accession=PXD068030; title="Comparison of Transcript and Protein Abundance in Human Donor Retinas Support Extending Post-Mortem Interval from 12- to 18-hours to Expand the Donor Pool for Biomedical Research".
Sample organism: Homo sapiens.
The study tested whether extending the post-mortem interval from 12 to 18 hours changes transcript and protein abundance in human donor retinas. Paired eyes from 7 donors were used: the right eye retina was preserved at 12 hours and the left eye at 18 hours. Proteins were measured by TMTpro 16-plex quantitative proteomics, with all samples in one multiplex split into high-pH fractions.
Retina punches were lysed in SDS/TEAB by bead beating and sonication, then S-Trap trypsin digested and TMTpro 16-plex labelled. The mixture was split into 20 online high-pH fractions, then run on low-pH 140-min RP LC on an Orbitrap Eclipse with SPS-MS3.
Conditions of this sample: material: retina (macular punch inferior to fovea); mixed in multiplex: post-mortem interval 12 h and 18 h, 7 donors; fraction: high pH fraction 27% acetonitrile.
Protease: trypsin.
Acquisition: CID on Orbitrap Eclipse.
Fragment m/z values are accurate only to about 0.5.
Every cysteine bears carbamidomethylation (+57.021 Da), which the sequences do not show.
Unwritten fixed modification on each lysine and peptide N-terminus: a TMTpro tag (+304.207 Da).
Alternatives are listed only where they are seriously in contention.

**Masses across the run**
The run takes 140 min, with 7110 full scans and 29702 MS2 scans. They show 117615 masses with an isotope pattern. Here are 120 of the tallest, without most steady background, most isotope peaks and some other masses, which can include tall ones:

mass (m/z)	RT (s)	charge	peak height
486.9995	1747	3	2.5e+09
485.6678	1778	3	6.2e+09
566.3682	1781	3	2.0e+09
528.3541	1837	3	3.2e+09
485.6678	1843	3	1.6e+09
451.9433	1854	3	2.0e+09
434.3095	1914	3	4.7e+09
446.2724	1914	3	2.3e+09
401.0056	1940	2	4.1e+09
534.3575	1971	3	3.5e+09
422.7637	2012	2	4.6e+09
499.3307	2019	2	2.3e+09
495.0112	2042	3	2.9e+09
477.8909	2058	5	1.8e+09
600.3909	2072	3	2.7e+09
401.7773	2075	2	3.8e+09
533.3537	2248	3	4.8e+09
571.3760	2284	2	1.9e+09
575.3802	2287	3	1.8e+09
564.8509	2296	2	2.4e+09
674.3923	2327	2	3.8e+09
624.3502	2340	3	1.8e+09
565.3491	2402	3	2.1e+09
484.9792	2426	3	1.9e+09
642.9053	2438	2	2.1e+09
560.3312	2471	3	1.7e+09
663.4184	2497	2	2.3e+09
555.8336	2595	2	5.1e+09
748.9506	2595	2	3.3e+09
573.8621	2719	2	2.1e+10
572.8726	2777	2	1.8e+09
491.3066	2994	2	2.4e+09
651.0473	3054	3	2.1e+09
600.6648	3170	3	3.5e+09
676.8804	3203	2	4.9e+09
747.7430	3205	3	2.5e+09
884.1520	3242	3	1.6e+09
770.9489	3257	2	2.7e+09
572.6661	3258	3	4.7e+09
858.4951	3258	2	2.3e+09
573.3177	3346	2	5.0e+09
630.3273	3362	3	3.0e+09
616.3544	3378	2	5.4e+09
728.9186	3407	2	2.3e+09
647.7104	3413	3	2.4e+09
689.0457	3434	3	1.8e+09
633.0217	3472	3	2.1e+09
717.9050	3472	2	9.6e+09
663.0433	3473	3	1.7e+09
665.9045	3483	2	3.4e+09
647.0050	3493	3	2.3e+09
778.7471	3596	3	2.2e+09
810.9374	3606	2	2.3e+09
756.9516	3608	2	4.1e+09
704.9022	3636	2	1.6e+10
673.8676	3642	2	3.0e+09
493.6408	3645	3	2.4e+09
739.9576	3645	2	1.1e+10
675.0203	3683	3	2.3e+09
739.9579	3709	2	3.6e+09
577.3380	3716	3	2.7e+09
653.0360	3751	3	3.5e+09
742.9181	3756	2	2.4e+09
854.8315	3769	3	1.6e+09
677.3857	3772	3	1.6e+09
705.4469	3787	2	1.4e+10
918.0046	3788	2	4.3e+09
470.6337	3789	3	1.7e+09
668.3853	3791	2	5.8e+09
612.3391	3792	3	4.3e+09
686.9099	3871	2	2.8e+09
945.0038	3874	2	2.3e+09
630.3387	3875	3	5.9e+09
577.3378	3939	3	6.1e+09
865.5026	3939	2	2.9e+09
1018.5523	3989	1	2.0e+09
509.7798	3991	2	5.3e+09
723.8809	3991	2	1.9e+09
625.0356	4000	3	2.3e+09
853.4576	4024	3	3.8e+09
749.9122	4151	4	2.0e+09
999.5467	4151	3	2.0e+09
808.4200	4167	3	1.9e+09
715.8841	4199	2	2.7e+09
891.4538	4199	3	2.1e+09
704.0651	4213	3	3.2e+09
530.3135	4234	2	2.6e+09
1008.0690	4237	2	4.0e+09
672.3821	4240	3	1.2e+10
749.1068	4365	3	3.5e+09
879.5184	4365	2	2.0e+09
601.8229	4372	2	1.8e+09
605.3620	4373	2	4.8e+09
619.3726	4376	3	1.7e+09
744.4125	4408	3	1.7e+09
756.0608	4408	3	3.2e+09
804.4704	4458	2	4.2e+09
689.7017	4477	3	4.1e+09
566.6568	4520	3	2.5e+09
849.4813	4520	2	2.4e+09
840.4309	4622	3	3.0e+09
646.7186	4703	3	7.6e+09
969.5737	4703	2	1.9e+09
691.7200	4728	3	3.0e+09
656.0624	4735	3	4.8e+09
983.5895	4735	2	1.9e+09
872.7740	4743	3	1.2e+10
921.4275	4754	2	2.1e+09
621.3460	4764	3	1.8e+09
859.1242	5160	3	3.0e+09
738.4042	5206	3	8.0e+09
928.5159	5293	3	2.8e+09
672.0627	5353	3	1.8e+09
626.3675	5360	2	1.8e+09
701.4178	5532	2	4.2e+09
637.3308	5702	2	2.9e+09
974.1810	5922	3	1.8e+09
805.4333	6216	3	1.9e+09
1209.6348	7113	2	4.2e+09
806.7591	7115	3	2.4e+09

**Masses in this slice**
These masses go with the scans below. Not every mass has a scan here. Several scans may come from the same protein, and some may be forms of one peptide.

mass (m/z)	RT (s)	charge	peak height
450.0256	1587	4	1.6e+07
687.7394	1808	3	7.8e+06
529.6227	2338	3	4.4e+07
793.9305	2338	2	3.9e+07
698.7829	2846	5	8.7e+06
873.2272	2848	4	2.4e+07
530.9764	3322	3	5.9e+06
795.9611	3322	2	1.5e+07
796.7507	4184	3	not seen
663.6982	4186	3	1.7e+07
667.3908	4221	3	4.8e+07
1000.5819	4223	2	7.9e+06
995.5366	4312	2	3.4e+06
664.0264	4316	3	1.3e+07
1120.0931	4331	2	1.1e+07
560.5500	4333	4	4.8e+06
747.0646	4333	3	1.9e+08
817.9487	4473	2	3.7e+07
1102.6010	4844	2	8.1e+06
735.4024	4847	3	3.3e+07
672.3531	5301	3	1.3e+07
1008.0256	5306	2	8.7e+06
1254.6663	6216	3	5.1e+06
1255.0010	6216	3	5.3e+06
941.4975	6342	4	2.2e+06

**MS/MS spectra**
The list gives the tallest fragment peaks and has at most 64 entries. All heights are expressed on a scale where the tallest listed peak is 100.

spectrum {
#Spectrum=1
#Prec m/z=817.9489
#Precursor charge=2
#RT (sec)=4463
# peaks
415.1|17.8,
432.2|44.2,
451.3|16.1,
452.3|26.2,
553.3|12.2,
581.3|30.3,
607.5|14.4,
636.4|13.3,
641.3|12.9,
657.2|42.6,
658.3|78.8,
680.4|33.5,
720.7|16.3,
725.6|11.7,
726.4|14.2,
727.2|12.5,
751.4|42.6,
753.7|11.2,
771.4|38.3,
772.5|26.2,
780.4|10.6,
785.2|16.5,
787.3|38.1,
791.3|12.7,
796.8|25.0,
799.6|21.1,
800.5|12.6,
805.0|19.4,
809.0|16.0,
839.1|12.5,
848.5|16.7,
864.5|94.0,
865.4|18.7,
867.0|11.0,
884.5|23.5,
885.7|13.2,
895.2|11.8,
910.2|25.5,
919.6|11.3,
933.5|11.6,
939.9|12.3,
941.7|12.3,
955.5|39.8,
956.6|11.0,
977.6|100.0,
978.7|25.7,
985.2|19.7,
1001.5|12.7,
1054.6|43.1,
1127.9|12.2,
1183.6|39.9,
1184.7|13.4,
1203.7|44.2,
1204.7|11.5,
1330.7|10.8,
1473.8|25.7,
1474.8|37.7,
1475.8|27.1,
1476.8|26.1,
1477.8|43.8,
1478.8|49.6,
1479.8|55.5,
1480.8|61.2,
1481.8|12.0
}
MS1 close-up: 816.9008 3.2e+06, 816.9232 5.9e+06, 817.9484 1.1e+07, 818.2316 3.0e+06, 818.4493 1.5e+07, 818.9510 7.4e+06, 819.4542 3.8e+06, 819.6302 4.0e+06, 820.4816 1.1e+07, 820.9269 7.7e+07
Proposed sequence: FEVALLPEPCR
Estimated probability: 99%
From: Retinal guanylyl cyclase 1 (GUCY2D, Q02846)
Peak identities: y3 +PCR (432.2) | y5 +PE (658.3) | y6 +L (771.4) | y7 +L (884.5) | y8 +A (955.5) | y9 +V (1054.6) | y10 +E (1183.6) | b1 +F (452.3) | b2 +E (581.3) | b3 +V (680.4) | b4 +A (751.4) | b5 +L (864.5) | b6 +L (977.6) | b8 +PE (1203.7) | y5-NH3 (641.3) | a2 (553.3) | precursor-H2O(2+) (809.0) | b5 isotope (865.4) | y7 isotope (885.7) | y8 isotope (956.6) | b6 isotope (978.7) | y10 isotope (1184.7) | b8 isotope (1204.7)

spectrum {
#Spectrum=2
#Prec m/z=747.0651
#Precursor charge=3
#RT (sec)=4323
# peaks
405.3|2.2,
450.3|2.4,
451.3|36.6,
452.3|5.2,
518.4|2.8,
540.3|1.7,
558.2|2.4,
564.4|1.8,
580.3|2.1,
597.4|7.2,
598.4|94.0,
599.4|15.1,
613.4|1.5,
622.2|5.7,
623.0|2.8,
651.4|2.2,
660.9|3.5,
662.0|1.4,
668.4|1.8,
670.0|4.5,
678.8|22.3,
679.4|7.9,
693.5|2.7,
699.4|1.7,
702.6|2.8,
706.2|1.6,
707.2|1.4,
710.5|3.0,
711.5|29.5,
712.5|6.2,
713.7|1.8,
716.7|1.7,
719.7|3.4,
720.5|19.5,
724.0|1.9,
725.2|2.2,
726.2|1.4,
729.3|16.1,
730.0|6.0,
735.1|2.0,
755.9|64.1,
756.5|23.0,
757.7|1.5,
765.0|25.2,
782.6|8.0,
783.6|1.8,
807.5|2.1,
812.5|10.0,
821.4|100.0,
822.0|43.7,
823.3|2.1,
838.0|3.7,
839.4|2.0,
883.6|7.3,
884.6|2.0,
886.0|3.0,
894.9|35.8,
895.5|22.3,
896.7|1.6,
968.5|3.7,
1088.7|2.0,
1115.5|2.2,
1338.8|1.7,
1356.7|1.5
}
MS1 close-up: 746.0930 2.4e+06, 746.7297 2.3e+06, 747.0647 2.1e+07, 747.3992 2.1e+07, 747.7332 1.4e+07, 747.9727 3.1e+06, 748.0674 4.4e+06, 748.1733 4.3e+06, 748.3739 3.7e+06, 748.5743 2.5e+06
Proposed sequence: DGSSSTEM[+15.9949]QLTAIFK
Estimated probability: 99%
From: Interphotoreceptor matrix proteoglycan 1 (IMPG1, Q17R60)
Peak identities: y1 +K (451.3) | y2 +F (598.4) | y3 +I (711.5) | y4 +A (782.6) | y5 +T (883.6) | b4 (651.4) | b6 +ST (839.4) | b7 +E (968.5) | b8 +M[+15.9949] (1115.5) | b8(2+) (558.2) | b9(2+) +Q (622.2) | b10(2+) +L (678.8) | b11(2+) +T (729.3) | b12(2+) +A (765.0) | b14(2+) +IF (894.9) | y2-H2O (580.3) | y3-H2O (693.5) | b10-H2O(2+) (670.0) | b11-H2O(2+) (720.5) | b12-H2O(2+) (755.9) | b13-H2O(2+) (812.5) | b14-H2O(2+) (886.0) | b13(2+) or b6-H2O (821.4) | y1 isotope (452.3) | y2 isotope (599.4) | y3 isotope (712.5) | y4 isotope (783.6) | y5 isotope (884.6)

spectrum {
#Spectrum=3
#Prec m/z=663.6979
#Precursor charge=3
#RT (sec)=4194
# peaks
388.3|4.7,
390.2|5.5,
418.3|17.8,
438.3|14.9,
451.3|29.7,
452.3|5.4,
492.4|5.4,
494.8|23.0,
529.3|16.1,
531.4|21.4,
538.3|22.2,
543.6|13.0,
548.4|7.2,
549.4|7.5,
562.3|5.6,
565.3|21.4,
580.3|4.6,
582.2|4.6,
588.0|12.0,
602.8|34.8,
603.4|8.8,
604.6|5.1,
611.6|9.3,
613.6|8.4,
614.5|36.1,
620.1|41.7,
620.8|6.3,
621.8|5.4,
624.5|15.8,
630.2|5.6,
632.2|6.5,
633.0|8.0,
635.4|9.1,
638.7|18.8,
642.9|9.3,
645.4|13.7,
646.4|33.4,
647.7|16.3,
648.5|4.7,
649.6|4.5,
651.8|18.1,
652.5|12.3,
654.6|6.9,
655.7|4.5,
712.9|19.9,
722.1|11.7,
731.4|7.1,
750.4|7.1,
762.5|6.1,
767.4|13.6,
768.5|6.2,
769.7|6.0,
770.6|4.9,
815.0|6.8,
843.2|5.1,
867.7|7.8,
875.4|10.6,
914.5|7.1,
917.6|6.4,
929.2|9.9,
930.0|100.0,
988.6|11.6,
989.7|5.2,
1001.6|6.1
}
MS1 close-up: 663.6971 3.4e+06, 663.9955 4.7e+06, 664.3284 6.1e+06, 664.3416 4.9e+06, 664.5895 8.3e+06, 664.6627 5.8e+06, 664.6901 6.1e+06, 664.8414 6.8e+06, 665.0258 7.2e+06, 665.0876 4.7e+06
Proposed sequence: SPASDLLSFDSNK
Estimated probability: 99%
From: Interphotoreceptor matrix proteoglycan 1 (IMPG1, Q17R60)
Peak identities: y1 +K (451.3) | y2 +N (565.3) | y3 +S (652.5) | y4 +D (767.4) | y5 +F (914.5) | y6 +S (1001.6) | y8(2+) +LL (614.5) | b5 (762.5) | b6 +L (875.4) | b6(2+) (438.3) | b7 +L (988.6) | b7(2+) (494.8) | b8(2+) +S (538.3) | b11(2+) +FDS (712.9) | y2-NH3 (548.4) | y3-NH3 (635.4) | y4-NH3 (750.4) | b8-H2O(2+) (529.3) | b9-H2O(2+) (602.8) | y1 isotope (452.3) | y4 isotope (768.5) | b7 isotope (989.7)

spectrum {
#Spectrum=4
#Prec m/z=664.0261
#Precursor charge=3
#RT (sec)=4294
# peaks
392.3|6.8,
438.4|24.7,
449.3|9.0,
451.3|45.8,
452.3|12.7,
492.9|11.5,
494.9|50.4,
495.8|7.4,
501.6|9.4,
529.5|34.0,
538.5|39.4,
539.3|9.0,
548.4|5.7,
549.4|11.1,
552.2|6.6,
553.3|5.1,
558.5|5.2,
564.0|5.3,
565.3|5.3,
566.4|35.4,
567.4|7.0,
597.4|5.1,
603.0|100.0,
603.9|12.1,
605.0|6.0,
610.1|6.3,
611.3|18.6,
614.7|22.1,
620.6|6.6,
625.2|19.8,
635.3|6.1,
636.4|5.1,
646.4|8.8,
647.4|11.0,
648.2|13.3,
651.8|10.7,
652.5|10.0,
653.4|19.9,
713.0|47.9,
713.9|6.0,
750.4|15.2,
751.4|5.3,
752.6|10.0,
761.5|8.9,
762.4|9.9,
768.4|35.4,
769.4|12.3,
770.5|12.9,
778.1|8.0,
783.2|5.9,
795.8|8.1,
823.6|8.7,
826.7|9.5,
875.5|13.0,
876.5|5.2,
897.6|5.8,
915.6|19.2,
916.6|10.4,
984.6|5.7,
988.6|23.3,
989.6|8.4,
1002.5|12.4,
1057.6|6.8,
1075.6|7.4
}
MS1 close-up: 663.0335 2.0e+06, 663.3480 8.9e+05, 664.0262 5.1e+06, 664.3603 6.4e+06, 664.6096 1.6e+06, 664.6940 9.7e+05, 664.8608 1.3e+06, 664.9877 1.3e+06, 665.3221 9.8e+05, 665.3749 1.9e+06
Relative to scan 3, the neutral mass is about 0.98 Da heavier. The peaks in common include that scan's b6, b6(2+), b7, b7(2+), b8(2+), b11(2+), y1 and y8(2+).
Proposed sequence: SPASDLLSFDSN[+0.9840]K
Estimated probability: 98%
From: Interphotoreceptor matrix proteoglycan 1 (IMPG1, Q17R60)
Peak identities: y1 +K (451.3) | y2 +N[+0.9840] (566.4) | y3 +S (653.4) | y4 +D (768.4) | y5 +F (915.6) | y6 +S (1002.5) | y6(2+) (501.6) | y7(2+) +L (558.5) | y8(2+) +L (614.7) | b1 +S (392.3) | b4 +PAS (647.4) | b5 +D (762.4) | b6 +L (875.5) | b6(2+) (438.4) | b7 +L (988.6) | b7(2+) (494.9) | b8 +S (1075.6) | b8(2+) (538.5) | b11(2+) +FDS (713.0) | b12(2+) +N[+0.9840] (770.5) | y2-H2O (548.4) | y3-H2O (635.3) | y4-H2O (750.4) | y5-H2O (897.6) | y6-H2O(2+) (492.9) | b8-H2O (1057.6) | b8-H2O(2+) (529.5) | b9-H2O(2+) (603.0) | b12-H2O(2+) (761.5) | y7-H2O(2+) or y2-NH3 (549.4) | y1 isotope (452.3) | y2 isotope (567.4) | y4 isotope (769.4) | b6 isotope (876.5) | y5 isotope (916.6) | b7 isotope (989.6)

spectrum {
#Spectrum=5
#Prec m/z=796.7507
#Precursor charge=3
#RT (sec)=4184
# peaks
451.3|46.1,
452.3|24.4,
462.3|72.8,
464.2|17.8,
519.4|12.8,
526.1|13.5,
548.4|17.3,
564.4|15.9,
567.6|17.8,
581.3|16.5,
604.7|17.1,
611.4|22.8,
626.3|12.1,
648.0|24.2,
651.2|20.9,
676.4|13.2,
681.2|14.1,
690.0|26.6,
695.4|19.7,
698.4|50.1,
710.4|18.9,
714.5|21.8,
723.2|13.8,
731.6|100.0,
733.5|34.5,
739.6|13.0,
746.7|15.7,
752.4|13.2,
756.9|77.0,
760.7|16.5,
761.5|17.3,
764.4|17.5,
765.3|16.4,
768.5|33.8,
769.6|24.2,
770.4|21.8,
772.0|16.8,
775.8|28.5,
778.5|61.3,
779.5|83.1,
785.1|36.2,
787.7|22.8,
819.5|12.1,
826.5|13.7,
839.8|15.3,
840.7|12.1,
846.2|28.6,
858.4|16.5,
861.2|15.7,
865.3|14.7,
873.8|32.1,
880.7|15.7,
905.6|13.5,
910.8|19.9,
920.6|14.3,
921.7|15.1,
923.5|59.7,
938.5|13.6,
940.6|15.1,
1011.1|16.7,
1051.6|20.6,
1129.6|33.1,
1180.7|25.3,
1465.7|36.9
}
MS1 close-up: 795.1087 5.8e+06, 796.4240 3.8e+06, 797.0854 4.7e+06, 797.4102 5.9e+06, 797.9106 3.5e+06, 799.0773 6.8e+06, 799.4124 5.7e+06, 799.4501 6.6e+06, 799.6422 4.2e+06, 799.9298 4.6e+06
Proposed sequence: LYLDELEGGGNPGASCK
Estimated probability: 99%
From: Golgi-associated PDZ and coiled-coil motif-containing protein (GOPC, Q9HD26)
Peak identities: y1 +K (451.3) | y2 +C (611.4) | y3 +S (698.4) | y5 +GA (826.5) | y6 +P (923.5) | y6(2+) (462.3) | y7(2+) +N (519.4) | y10(2+) +GGG (604.7) | b2 +LY (581.3) | b5 +LDE (938.5) | b6 +L (1051.6) | b7 +E (1180.7) | b9(2+) +GG (648.0) | b11 +GN (1465.7) | b11(2+) (733.5) | b14(2+) +PGA (846.2) | y4-NH3 (752.4) | b5-H2O (920.6) | b15-H2O(2+) (880.7) | b3-H2O or b10(2+) (676.4)

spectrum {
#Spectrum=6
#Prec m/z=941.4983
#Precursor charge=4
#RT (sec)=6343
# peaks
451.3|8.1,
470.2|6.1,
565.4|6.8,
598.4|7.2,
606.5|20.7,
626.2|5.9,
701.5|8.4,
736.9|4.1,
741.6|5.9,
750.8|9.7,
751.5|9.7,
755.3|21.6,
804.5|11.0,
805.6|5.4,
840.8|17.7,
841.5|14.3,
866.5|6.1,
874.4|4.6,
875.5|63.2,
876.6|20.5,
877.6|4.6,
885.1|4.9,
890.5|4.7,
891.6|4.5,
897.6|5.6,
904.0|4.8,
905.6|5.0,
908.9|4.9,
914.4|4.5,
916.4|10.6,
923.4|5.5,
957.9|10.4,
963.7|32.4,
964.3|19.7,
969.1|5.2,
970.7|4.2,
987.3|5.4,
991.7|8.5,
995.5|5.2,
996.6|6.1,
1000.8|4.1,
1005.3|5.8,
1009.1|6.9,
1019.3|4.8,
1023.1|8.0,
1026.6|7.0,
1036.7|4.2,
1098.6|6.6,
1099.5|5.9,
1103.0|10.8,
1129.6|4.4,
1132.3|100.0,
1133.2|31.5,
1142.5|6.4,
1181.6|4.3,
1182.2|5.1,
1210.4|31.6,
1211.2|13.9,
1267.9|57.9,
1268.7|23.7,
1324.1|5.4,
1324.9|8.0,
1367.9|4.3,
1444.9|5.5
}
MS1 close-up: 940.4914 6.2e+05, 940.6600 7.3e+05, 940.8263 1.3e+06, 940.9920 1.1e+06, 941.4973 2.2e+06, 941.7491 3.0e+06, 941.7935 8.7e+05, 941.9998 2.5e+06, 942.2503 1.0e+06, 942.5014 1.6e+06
Proposed sequence: GVDLDAPGSIN[+0.9840]GVPLLEVDLDSFEDKPWR
Estimated probability: 80%
From: Pre-mRNA 3'-end-processing factor FIP1 (FIP1L1, Q6UN15), if the peptide is right
Peak identities: y4 (890.5) | y13(2+) (970.7) | y16(2+) +PLL (1132.3) | y16(3+) (755.3) | y17(2+) +V (1181.6) | y18(2+) +G (1210.4) | y19(2+) +N[+0.9840] (1267.9) | y21(2+) +SI (1367.9) | y23(2+) +PG (1444.9) | y23(3+) (963.7) | b5 (804.5) | b6 +A (875.5) | b12(2+) (701.5) | b18(2+) (1026.6) | b9-H2O (1098.6) | b5 isotope (805.6) | b6 isotope (876.6)

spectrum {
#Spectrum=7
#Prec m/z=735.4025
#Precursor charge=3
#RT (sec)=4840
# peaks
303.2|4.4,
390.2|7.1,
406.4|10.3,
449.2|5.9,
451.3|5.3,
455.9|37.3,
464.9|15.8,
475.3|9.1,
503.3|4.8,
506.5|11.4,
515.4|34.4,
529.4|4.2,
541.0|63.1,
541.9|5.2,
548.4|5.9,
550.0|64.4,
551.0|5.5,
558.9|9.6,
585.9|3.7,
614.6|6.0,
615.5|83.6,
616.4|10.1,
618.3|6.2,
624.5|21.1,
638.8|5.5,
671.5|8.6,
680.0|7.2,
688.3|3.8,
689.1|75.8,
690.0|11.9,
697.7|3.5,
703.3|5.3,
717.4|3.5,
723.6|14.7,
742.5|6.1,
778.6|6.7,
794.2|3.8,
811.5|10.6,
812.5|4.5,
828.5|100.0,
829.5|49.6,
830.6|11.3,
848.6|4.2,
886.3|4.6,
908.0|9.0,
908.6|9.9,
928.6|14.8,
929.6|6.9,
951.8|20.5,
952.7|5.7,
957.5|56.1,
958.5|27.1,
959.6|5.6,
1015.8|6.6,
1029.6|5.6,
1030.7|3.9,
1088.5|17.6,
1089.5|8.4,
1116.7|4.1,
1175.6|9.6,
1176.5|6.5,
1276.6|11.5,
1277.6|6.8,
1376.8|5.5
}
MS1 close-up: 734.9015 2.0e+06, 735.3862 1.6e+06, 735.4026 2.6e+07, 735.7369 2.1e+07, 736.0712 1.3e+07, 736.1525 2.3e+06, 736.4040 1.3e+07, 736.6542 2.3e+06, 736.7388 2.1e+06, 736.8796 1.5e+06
Proposed sequence: GLPVASVTSMEPLDLSGAR
Estimated probability: 99%
From: Retinal guanylyl cyclase 1 (GUCY2D, Q02846)
Peak identities: y3 +GAR (303.2) | y4 +S (390.2) | y5 +L (503.3) | y6 +D (618.3) | y8 +PL (828.5) | y9 +E (957.5) | y10 +M (1088.5) | y11 +S (1175.6) | y12 +T (1276.6) | y12(2+) (638.8) | b2 +GL (475.3) | b4 +PV (671.5) | b5 +A (742.5) | b7 +SV (928.6) | b7(2+) (464.9) | b8 +T (1029.6) | b8(2+) (515.4) | b9 +S (1116.7) | b9(2+) (558.9) | b10(2+) +M (624.5) | b11 +E (1376.8) | b11(2+) (689.1) | b15(2+) (908.0) | b16(2+) +S (951.8) | b18(2+) +GA (1015.8) | b9-H2O(2+) (550.0) | b10-H2O(2+) (615.5) | b6-H2O or y8-NH3 (811.5) | b7 isotope (929.6) | y9 isotope (958.5) | b8 isotope (1030.7) | y10 isotope (1089.5) | y11 isotope (1176.5) | y12 isotope (1277.6)

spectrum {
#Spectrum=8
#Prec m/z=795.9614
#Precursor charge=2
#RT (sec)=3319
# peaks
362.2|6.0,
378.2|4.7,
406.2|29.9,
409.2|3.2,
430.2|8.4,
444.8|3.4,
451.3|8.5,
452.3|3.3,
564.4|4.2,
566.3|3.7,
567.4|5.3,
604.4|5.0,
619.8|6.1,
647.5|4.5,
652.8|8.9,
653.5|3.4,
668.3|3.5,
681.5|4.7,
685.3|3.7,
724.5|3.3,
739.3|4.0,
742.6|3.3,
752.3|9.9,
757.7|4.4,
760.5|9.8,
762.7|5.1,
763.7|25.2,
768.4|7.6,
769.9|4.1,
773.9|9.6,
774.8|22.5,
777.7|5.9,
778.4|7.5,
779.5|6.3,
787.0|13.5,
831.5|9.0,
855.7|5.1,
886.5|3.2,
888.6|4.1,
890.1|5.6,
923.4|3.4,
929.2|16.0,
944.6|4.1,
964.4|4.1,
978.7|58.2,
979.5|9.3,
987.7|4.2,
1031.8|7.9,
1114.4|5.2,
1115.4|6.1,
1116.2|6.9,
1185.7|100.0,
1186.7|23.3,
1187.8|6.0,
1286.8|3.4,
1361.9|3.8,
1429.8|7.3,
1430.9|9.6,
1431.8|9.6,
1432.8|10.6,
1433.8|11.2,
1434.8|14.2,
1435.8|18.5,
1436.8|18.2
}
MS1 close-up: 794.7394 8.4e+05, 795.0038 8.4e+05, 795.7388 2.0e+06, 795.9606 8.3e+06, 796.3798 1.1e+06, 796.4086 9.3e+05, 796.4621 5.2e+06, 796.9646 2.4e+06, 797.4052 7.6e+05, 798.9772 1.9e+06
Proposed sequence: TPGSLGAVSSALAR
Estimated probability: 99%
From: Retinal guanylyl cyclase 1 (GUCY2D, Q02846)
Peak identities: y4 (430.2) | y6 +SS (604.4) | y9 +GAV (831.5) | y10 +L (944.6) | y13 +PGS (1185.7) | b1 +T (406.2) | b4 +PGS (647.5) | b5 +L (760.5) | b7 +GA (888.6) | b8 +V (987.7) | a1 (378.2) | precursor-H2O(2+) (787.0) | y13 isotope (1186.7)

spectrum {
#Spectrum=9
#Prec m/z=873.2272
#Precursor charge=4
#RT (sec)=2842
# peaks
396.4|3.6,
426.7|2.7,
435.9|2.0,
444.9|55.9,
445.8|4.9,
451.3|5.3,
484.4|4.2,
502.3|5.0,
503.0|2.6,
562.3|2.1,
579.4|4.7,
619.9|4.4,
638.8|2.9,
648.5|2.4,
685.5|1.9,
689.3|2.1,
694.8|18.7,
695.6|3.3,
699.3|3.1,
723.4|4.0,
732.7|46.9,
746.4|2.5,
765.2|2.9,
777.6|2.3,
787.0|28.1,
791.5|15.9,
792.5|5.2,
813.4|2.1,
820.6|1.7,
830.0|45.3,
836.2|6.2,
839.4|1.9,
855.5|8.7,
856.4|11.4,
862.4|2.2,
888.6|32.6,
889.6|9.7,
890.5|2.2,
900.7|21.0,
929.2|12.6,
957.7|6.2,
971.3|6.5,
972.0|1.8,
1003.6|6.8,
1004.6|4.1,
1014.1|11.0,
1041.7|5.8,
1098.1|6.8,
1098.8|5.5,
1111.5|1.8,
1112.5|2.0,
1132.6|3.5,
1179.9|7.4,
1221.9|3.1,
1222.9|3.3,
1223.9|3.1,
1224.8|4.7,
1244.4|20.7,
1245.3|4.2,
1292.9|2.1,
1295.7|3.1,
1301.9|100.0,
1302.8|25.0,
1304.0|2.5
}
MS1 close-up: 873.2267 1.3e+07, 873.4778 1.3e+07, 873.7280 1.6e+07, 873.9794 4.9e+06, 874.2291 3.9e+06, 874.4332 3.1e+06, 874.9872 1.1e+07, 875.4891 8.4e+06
Proposed sequence: KN[+0.9840]DKEAAGEGPALYEDPPDQK
Estimated probability: 95%
From: DNA repair nuclease/redox regulator APEX1 (APEX1, P27695)
Peak identities: y1 +K (451.3) | y2 +Q (579.4) | y4 +PD (791.5) | y5 +P (888.6) | y5(2+) (444.9) | y6 +D (1003.6) | y6(2+) (502.3) | y7 +E (1132.6) | y8 +Y (1295.7) | b3(2+) +KN[+0.9840]D (484.4) | b9(2+) (929.2) | b10(2+) +G (957.7) | b12(2+) +PA (1041.7) | b12(3+) (694.8) | b13(2+) +L (1098.1) | b13(3+) (732.7) | b14(2+) +Y (1179.9) | b14(3+) (787.0) | b15(2+) +E (1244.4) | b15(3+) (830.0) | b16(2+) +D (1301.9) | b17(3+) +P (900.7) | b20(3+) +PDQ (1014.1) | y2-NH3 (562.3) | b8-H2O(2+) (855.5) | y4 isotope (792.5) | y5 isotope (889.6) | y6 isotope (1004.6)

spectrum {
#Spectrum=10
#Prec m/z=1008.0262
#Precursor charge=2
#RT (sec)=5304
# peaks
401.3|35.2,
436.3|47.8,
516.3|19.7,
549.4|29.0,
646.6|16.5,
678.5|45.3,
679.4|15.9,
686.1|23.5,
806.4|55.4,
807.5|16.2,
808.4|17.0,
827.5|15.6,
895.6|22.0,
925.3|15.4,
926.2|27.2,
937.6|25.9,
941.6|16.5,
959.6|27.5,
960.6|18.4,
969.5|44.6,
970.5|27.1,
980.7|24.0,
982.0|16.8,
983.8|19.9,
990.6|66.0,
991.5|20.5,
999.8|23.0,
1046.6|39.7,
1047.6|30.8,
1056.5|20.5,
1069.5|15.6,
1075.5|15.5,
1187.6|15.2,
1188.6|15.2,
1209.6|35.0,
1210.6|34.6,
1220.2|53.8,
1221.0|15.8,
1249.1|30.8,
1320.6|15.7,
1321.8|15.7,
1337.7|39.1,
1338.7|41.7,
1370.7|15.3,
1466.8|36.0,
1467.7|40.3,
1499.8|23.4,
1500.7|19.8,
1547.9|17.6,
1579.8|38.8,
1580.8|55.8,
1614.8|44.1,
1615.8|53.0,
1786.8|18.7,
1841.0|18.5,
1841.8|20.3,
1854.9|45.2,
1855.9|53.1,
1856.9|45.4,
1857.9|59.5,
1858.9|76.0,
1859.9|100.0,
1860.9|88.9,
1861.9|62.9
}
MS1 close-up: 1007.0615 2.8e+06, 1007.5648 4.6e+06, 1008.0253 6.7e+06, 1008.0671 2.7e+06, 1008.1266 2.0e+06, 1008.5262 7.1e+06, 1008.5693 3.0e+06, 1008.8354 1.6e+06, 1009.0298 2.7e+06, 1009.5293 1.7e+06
Proposed sequence: MLEQYSSNLEDLIR
Estimated probability: 99%
From: Retinal guanylyl cyclase 1 (GUCY2D, Q02846) (or a close relative)
Peak identities: y3 +LIR (401.3) | y4 +D (516.3) | y8 (959.6) | y9 +S (1046.6) | y10 +Y (1209.6) | y11 +Q (1337.7) | y12 +E (1466.8) | y13 +L (1579.8) | b1 +M (436.3) | b2 +L (549.4) | b3 +E (678.5) | b4 +Q (806.4) | b5 +Y (969.5) | b6 +S (1056.5) | b9 +SNL (1370.7) | b10 +E (1499.8) | b11 +D (1614.8) | b13 +LI (1841.0) | y11-NH3 (1320.6) | a5 or y8-H2O (941.6) | precursor-NH3(2+) (999.8) | b3 isotope (679.4) | b4 isotope (807.5) | y8 isotope (960.6) | b5 isotope (970.5) | y9 isotope (1047.6) | y11-NH3 isotope (1321.8) | y12 isotope (1467.7) | b10 isotope (1500.7) | b11 isotope (1615.8) | b13 isotope (1841.8)

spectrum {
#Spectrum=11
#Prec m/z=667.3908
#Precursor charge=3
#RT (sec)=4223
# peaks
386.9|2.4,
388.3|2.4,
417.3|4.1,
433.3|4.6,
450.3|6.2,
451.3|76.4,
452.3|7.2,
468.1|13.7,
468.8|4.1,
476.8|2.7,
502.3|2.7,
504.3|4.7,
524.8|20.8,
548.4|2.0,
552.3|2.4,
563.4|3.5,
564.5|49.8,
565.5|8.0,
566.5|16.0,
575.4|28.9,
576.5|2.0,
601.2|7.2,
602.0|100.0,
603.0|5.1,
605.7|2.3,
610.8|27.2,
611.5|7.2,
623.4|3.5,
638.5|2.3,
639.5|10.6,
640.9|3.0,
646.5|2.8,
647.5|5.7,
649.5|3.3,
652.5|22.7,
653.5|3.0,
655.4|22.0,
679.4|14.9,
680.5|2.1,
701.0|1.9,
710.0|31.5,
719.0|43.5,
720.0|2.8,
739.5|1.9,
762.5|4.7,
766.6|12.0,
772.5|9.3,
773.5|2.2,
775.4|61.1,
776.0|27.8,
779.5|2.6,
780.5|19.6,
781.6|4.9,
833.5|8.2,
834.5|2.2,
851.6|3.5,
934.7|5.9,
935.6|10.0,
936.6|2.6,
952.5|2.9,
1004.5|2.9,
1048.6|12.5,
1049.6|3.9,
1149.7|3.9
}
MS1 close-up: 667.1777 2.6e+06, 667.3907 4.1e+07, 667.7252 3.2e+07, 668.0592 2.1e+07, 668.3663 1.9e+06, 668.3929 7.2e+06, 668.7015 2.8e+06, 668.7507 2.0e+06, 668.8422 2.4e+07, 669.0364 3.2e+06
Proposed sequence: QPEIYLTATDLK
Estimated probability: 99%
From: Interphotoreceptor matrix proteoglycan 1 (IMPG1, Q17R60)
Peak identities: y1 +K (451.3) | y2 +L (564.5) | y3 +D (679.4) | y4 +T (780.5) | y5 +A (851.6) | y6 +T (952.5) | y6(2+) (476.8) | b4 (772.5) | b5 +Y (935.6) | b6 +L (1048.6) | b7 +T (1149.7) | b7(2+) (575.4) | b8(2+) +A (610.8) | b10(2+) +TD (719.0) | b11(2+) +L (775.4) | y4-H2O (762.5) | y5-H2O (833.5) | b7-H2O(2+) (566.5) | b8-H2O(2+) (602.0) | b9-H2O(2+) (652.5) | b10-H2O(2+) (710.0) | b11-H2O(2+) (766.6) | a2 (502.3) | y1 isotope (452.3) | y2 isotope (565.5) | y3 isotope (680.5) | b4 isotope (773.5) | y4 isotope (781.6) | b5 isotope (936.6) | b6 isotope (1049.6)

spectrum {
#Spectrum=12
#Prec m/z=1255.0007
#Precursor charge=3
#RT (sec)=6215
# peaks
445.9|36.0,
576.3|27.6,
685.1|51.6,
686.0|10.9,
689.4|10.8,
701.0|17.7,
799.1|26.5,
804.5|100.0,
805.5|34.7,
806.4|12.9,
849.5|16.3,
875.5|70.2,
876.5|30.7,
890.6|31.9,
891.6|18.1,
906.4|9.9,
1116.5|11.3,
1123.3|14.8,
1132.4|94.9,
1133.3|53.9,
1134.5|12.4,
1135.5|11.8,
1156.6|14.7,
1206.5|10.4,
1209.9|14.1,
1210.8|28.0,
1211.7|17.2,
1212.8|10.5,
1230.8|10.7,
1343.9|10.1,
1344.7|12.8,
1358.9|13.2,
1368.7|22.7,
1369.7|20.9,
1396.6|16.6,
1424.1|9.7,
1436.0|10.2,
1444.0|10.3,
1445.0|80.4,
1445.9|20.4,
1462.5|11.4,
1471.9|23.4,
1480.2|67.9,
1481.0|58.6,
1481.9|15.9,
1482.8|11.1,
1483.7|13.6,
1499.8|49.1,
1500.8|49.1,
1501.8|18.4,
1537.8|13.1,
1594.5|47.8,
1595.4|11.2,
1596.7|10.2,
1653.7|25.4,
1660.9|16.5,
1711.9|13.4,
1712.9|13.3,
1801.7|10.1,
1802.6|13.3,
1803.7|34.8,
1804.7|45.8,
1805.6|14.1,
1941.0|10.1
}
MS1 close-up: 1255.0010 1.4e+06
Proposed sequence: GVDLDAPGSIN[+0.9840]GVPLLEVDLDSFEDKPWR
Estimated probability: 50%
From: Pre-mRNA 3'-end-processing factor FIP1 (FIP1L1, Q6UN15), if the peptide is right
Peak identities: y4 (890.6) | y4(2+) (445.9) | y8 (1368.7) | y9 +D (1483.7) | y10 +L (1596.7) | y11 +D (1711.9) | y16(2+) (1132.4) | y22(2+) (1396.6) | y23(2+) +P (1445.0) | y24(2+) +A (1480.2) | y25(2+) +D (1537.8) | y26(2+) +L (1594.5) | b3 +GVD (576.3) | b4 +L (689.4) | b5 +D (804.5) | b6 +A (875.5) | b11 (1344.7) | b26(2+) (1653.7) | y16-H2O(2+) (1123.3) | y21-H2O(2+) (1358.9) | y14(3+) or y8(2+) (685.1) | b5 isotope (805.5) | b6 isotope (876.5) | y4 isotope (891.6) | y8 isotope (1369.7) | y11 isotope (1712.9)

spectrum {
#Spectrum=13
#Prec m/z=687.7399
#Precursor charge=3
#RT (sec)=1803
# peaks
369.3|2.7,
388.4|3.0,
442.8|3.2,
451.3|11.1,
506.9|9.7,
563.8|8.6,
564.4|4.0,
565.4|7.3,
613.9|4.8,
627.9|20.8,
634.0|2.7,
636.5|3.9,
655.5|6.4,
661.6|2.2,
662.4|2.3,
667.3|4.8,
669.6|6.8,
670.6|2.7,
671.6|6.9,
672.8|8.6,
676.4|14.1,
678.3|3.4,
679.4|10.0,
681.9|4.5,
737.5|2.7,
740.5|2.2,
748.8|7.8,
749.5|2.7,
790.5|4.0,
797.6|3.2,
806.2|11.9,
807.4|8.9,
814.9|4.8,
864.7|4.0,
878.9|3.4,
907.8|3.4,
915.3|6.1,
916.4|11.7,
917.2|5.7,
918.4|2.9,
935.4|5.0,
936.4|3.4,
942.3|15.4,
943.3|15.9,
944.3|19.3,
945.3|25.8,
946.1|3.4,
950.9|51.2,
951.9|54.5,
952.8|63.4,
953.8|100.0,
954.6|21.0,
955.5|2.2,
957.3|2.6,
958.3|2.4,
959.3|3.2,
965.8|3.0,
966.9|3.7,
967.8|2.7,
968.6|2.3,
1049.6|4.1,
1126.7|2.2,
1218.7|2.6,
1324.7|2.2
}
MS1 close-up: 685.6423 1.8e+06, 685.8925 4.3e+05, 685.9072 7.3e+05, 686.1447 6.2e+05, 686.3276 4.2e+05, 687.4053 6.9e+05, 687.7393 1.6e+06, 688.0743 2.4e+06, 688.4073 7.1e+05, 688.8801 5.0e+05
Proposed sequence: KFQNQQNNK
Estimated probability: 99%
From: Interphotoreceptor matrix proteoglycan 1 (IMPG1, Q17R60)
Peak identities: y1 +K (451.3) | y2 +N (565.4) | y3 +N (679.4) | y5 +QQ (935.4) | y6 +N (1049.6) | y8 +FQ (1324.7) | b1 +K (737.5) | b3(2+) +FQ (506.9) | b4 +N (1126.7) | b4(2+) (563.8) | b5(2+) +Q (627.9) | b8(2+) +QNN (806.2) | y5 isotope (936.4)

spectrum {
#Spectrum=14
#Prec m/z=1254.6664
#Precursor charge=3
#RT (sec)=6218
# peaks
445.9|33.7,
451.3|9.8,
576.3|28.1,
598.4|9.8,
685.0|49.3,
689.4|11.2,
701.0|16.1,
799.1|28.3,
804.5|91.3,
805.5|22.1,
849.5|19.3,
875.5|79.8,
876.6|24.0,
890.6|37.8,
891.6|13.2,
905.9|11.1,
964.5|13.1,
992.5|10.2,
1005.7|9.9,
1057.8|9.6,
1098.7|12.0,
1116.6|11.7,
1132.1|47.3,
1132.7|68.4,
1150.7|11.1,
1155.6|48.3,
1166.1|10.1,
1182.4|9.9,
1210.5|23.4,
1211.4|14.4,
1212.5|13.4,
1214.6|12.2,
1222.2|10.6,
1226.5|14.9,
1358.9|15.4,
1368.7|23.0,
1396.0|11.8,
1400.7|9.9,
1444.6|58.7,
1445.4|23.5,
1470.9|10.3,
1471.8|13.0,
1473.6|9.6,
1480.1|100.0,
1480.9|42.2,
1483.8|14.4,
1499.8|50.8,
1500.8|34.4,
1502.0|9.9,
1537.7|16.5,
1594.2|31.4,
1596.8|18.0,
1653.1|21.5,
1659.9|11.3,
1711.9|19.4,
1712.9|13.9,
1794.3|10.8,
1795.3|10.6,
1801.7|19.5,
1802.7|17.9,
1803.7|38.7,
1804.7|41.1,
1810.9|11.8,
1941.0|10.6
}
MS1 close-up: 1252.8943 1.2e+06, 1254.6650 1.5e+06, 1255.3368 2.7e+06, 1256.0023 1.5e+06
Proposed sequence: GVDLDAPGSINGVPLLEVDLDSFEDKPWR
Estimated probability: 99%
From: Pre-mRNA 3'-end-processing factor FIP1 (FIP1L1, Q6UN15)
Peak identities: y4 (890.6) | y4(2+) (445.9) | y5 +D (1005.7) | y8 +SFE (1368.7) | y9 +D (1483.8) | y10 +L (1596.8) | y11 +D (1711.9) | y12 +V (1810.9) | y16(2+) (1132.1) | y18(2+) +GV (1210.5) | y22(2+) (1396.0) | y23(2+) +P (1444.6) | y24(2+) +A (1480.1) | y25(2+) +D (1537.7) | y26(2+) +L (1594.2) | b3 +GVD (576.3) | b4 +L (689.4) | b5 +D (804.5) | b6 +A (875.5) | b9 +PGS (1116.6) | b12 +ING (1400.7) | b12(2+) (701.0) | b13 +V (1499.8) | b26(2+) (1653.1) | b28(2+) +PW (1794.3) | y24-H2O(2+) (1470.9) | b9-H2O (1098.7) | y8(2+) or y14(3+) (685.0) | b14(2+) or y10(2+) (799.1) | y12(2+) or y21-H2O(3+) (905.9) | b5 isotope (805.5) | b6 isotope (876.6) | y4 isotope (891.6) | b13 isotope (1500.8) | y11 isotope (1712.9)

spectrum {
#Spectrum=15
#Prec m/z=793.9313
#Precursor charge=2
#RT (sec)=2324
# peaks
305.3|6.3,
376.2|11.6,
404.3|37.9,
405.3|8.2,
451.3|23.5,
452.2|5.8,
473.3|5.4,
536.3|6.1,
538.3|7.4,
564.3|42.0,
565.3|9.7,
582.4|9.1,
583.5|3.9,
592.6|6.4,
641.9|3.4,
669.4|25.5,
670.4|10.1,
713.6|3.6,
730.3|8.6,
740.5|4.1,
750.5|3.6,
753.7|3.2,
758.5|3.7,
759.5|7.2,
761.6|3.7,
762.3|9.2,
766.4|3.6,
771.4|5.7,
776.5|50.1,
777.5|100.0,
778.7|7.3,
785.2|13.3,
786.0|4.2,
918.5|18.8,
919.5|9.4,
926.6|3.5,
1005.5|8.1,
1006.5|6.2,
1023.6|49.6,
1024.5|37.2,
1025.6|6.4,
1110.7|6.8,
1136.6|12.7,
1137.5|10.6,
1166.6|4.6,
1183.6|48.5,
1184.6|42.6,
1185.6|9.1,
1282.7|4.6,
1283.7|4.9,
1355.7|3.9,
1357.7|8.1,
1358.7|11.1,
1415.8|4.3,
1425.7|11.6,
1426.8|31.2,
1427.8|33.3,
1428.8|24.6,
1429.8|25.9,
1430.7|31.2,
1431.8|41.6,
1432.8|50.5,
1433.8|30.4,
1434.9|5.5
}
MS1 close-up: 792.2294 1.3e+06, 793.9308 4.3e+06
Proposed sequence: VCPQESMK
Estimated probability: 99%
From: Interphotoreceptor matrix proteoglycan 1 (IMPG1, Q17R60)
Peak identities: y1 +K (451.3) | y2 +M (582.4) | y3 +S (669.4) | y5 +QE (926.6) | y6 +P (1023.6) | y7 +C (1183.6) | y7(2+) (592.6) | b1 +V (404.3) | b2 +C (564.3) | b5 +PQE (918.5) | b6 +S (1005.5) | b7 +M (1136.6) | y7-NH3 (1166.6) | b4-H2O (771.4) | a1 (376.2) | a2 (536.3) | precursor-H2O(2+) (785.2) | b1 isotope (405.3) | y1 isotope (452.2) | b2 isotope (565.3) | y2 isotope (583.5) | y3 isotope (670.4) | b5 isotope (919.5) | y6 isotope (1024.5) | b7 isotope (1137.5) | y7 isotope (1184.6)

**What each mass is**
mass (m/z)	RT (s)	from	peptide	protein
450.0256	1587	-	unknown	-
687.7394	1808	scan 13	KFQNQQNNK	IMPG1
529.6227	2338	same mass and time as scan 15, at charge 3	VCPQESMK	IMPG1
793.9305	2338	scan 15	VCPQESMK	IMPG1
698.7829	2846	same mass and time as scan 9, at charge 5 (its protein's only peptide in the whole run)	KN[+0.9840]DKEAAGEGPALYEDPPDQK	APEX1 (rests on one peptide)
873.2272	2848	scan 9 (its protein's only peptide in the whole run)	KN[+0.9840]DKEAAGEGPALYEDPPDQK	APEX1 (rests on one peptide)
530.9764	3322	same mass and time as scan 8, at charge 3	TPGSLGAVSSALAR	GUCY2D
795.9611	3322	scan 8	TPGSLGAVSSALAR	GUCY2D
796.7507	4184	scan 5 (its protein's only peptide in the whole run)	LYLDELEGGGNPGASCK	GOPC (rests on one peptide)
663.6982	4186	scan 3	SPASDLLSFDSNK	IMPG1
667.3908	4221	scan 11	QPEIYLTATDLK	IMPG1
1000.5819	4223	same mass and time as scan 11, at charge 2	QPEIYLTATDLK	IMPG1
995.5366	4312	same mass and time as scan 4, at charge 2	SPASDLLSFDSN[+0.9840]K	IMPG1
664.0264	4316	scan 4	SPASDLLSFDSN[+0.9840]K	IMPG1
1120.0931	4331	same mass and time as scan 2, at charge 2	DGSSSTEM[+15.9949]QLTAIFK	IMPG1
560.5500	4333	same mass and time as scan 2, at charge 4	DGSSSTEM[+15.9949]QLTAIFK	IMPG1
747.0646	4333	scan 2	DGSSSTEM[+15.9949]QLTAIFK	IMPG1
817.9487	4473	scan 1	FEVALLPEPCR	GUCY2D
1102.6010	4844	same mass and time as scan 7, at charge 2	GLPVASVTSMEPLDLSGAR	GUCY2D
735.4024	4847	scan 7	GLPVASVTSMEPLDLSGAR	GUCY2D
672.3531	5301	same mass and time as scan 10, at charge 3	MLEQYSSNLEDLIR	GUCY2D (or a close relative)
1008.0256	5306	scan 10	MLEQYSSNLEDLIR	GUCY2D (or a close relative)
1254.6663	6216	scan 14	GVDLDAPGSINGVPLLEVDLDSFEDKPWR	FIP1L1
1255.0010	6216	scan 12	GVDLDAPGSIN[+0.9840]GVPLLEVDLDSFEDKPWR (uncertain)	FIP1L1, if the peptide is right
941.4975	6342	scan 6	GVDLDAPGSIN[+0.9840]GVPLLEVDLDSFEDKPWR (uncertain)	FIP1L1, if the peptide is right

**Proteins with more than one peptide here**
- Scans 1, 7, 8 and 10: 4 peptides of Retinal guanylyl cyclase 1 (GUCY2D, Q02846). These scans cover residues 96-120, 209-227 and 823-836 of its 1103 residues. 1 of the peptides could also come from a close relative.
- Scans 2, 3, 4, 11, 13 and 15: 5 peptides of Interphotoreceptor matrix proteoglycan 1 (IMPG1, Q17R60). These scans cover residues 80-87, 295-309, 317-329, 345-356 and 764-772 of its 797 residues.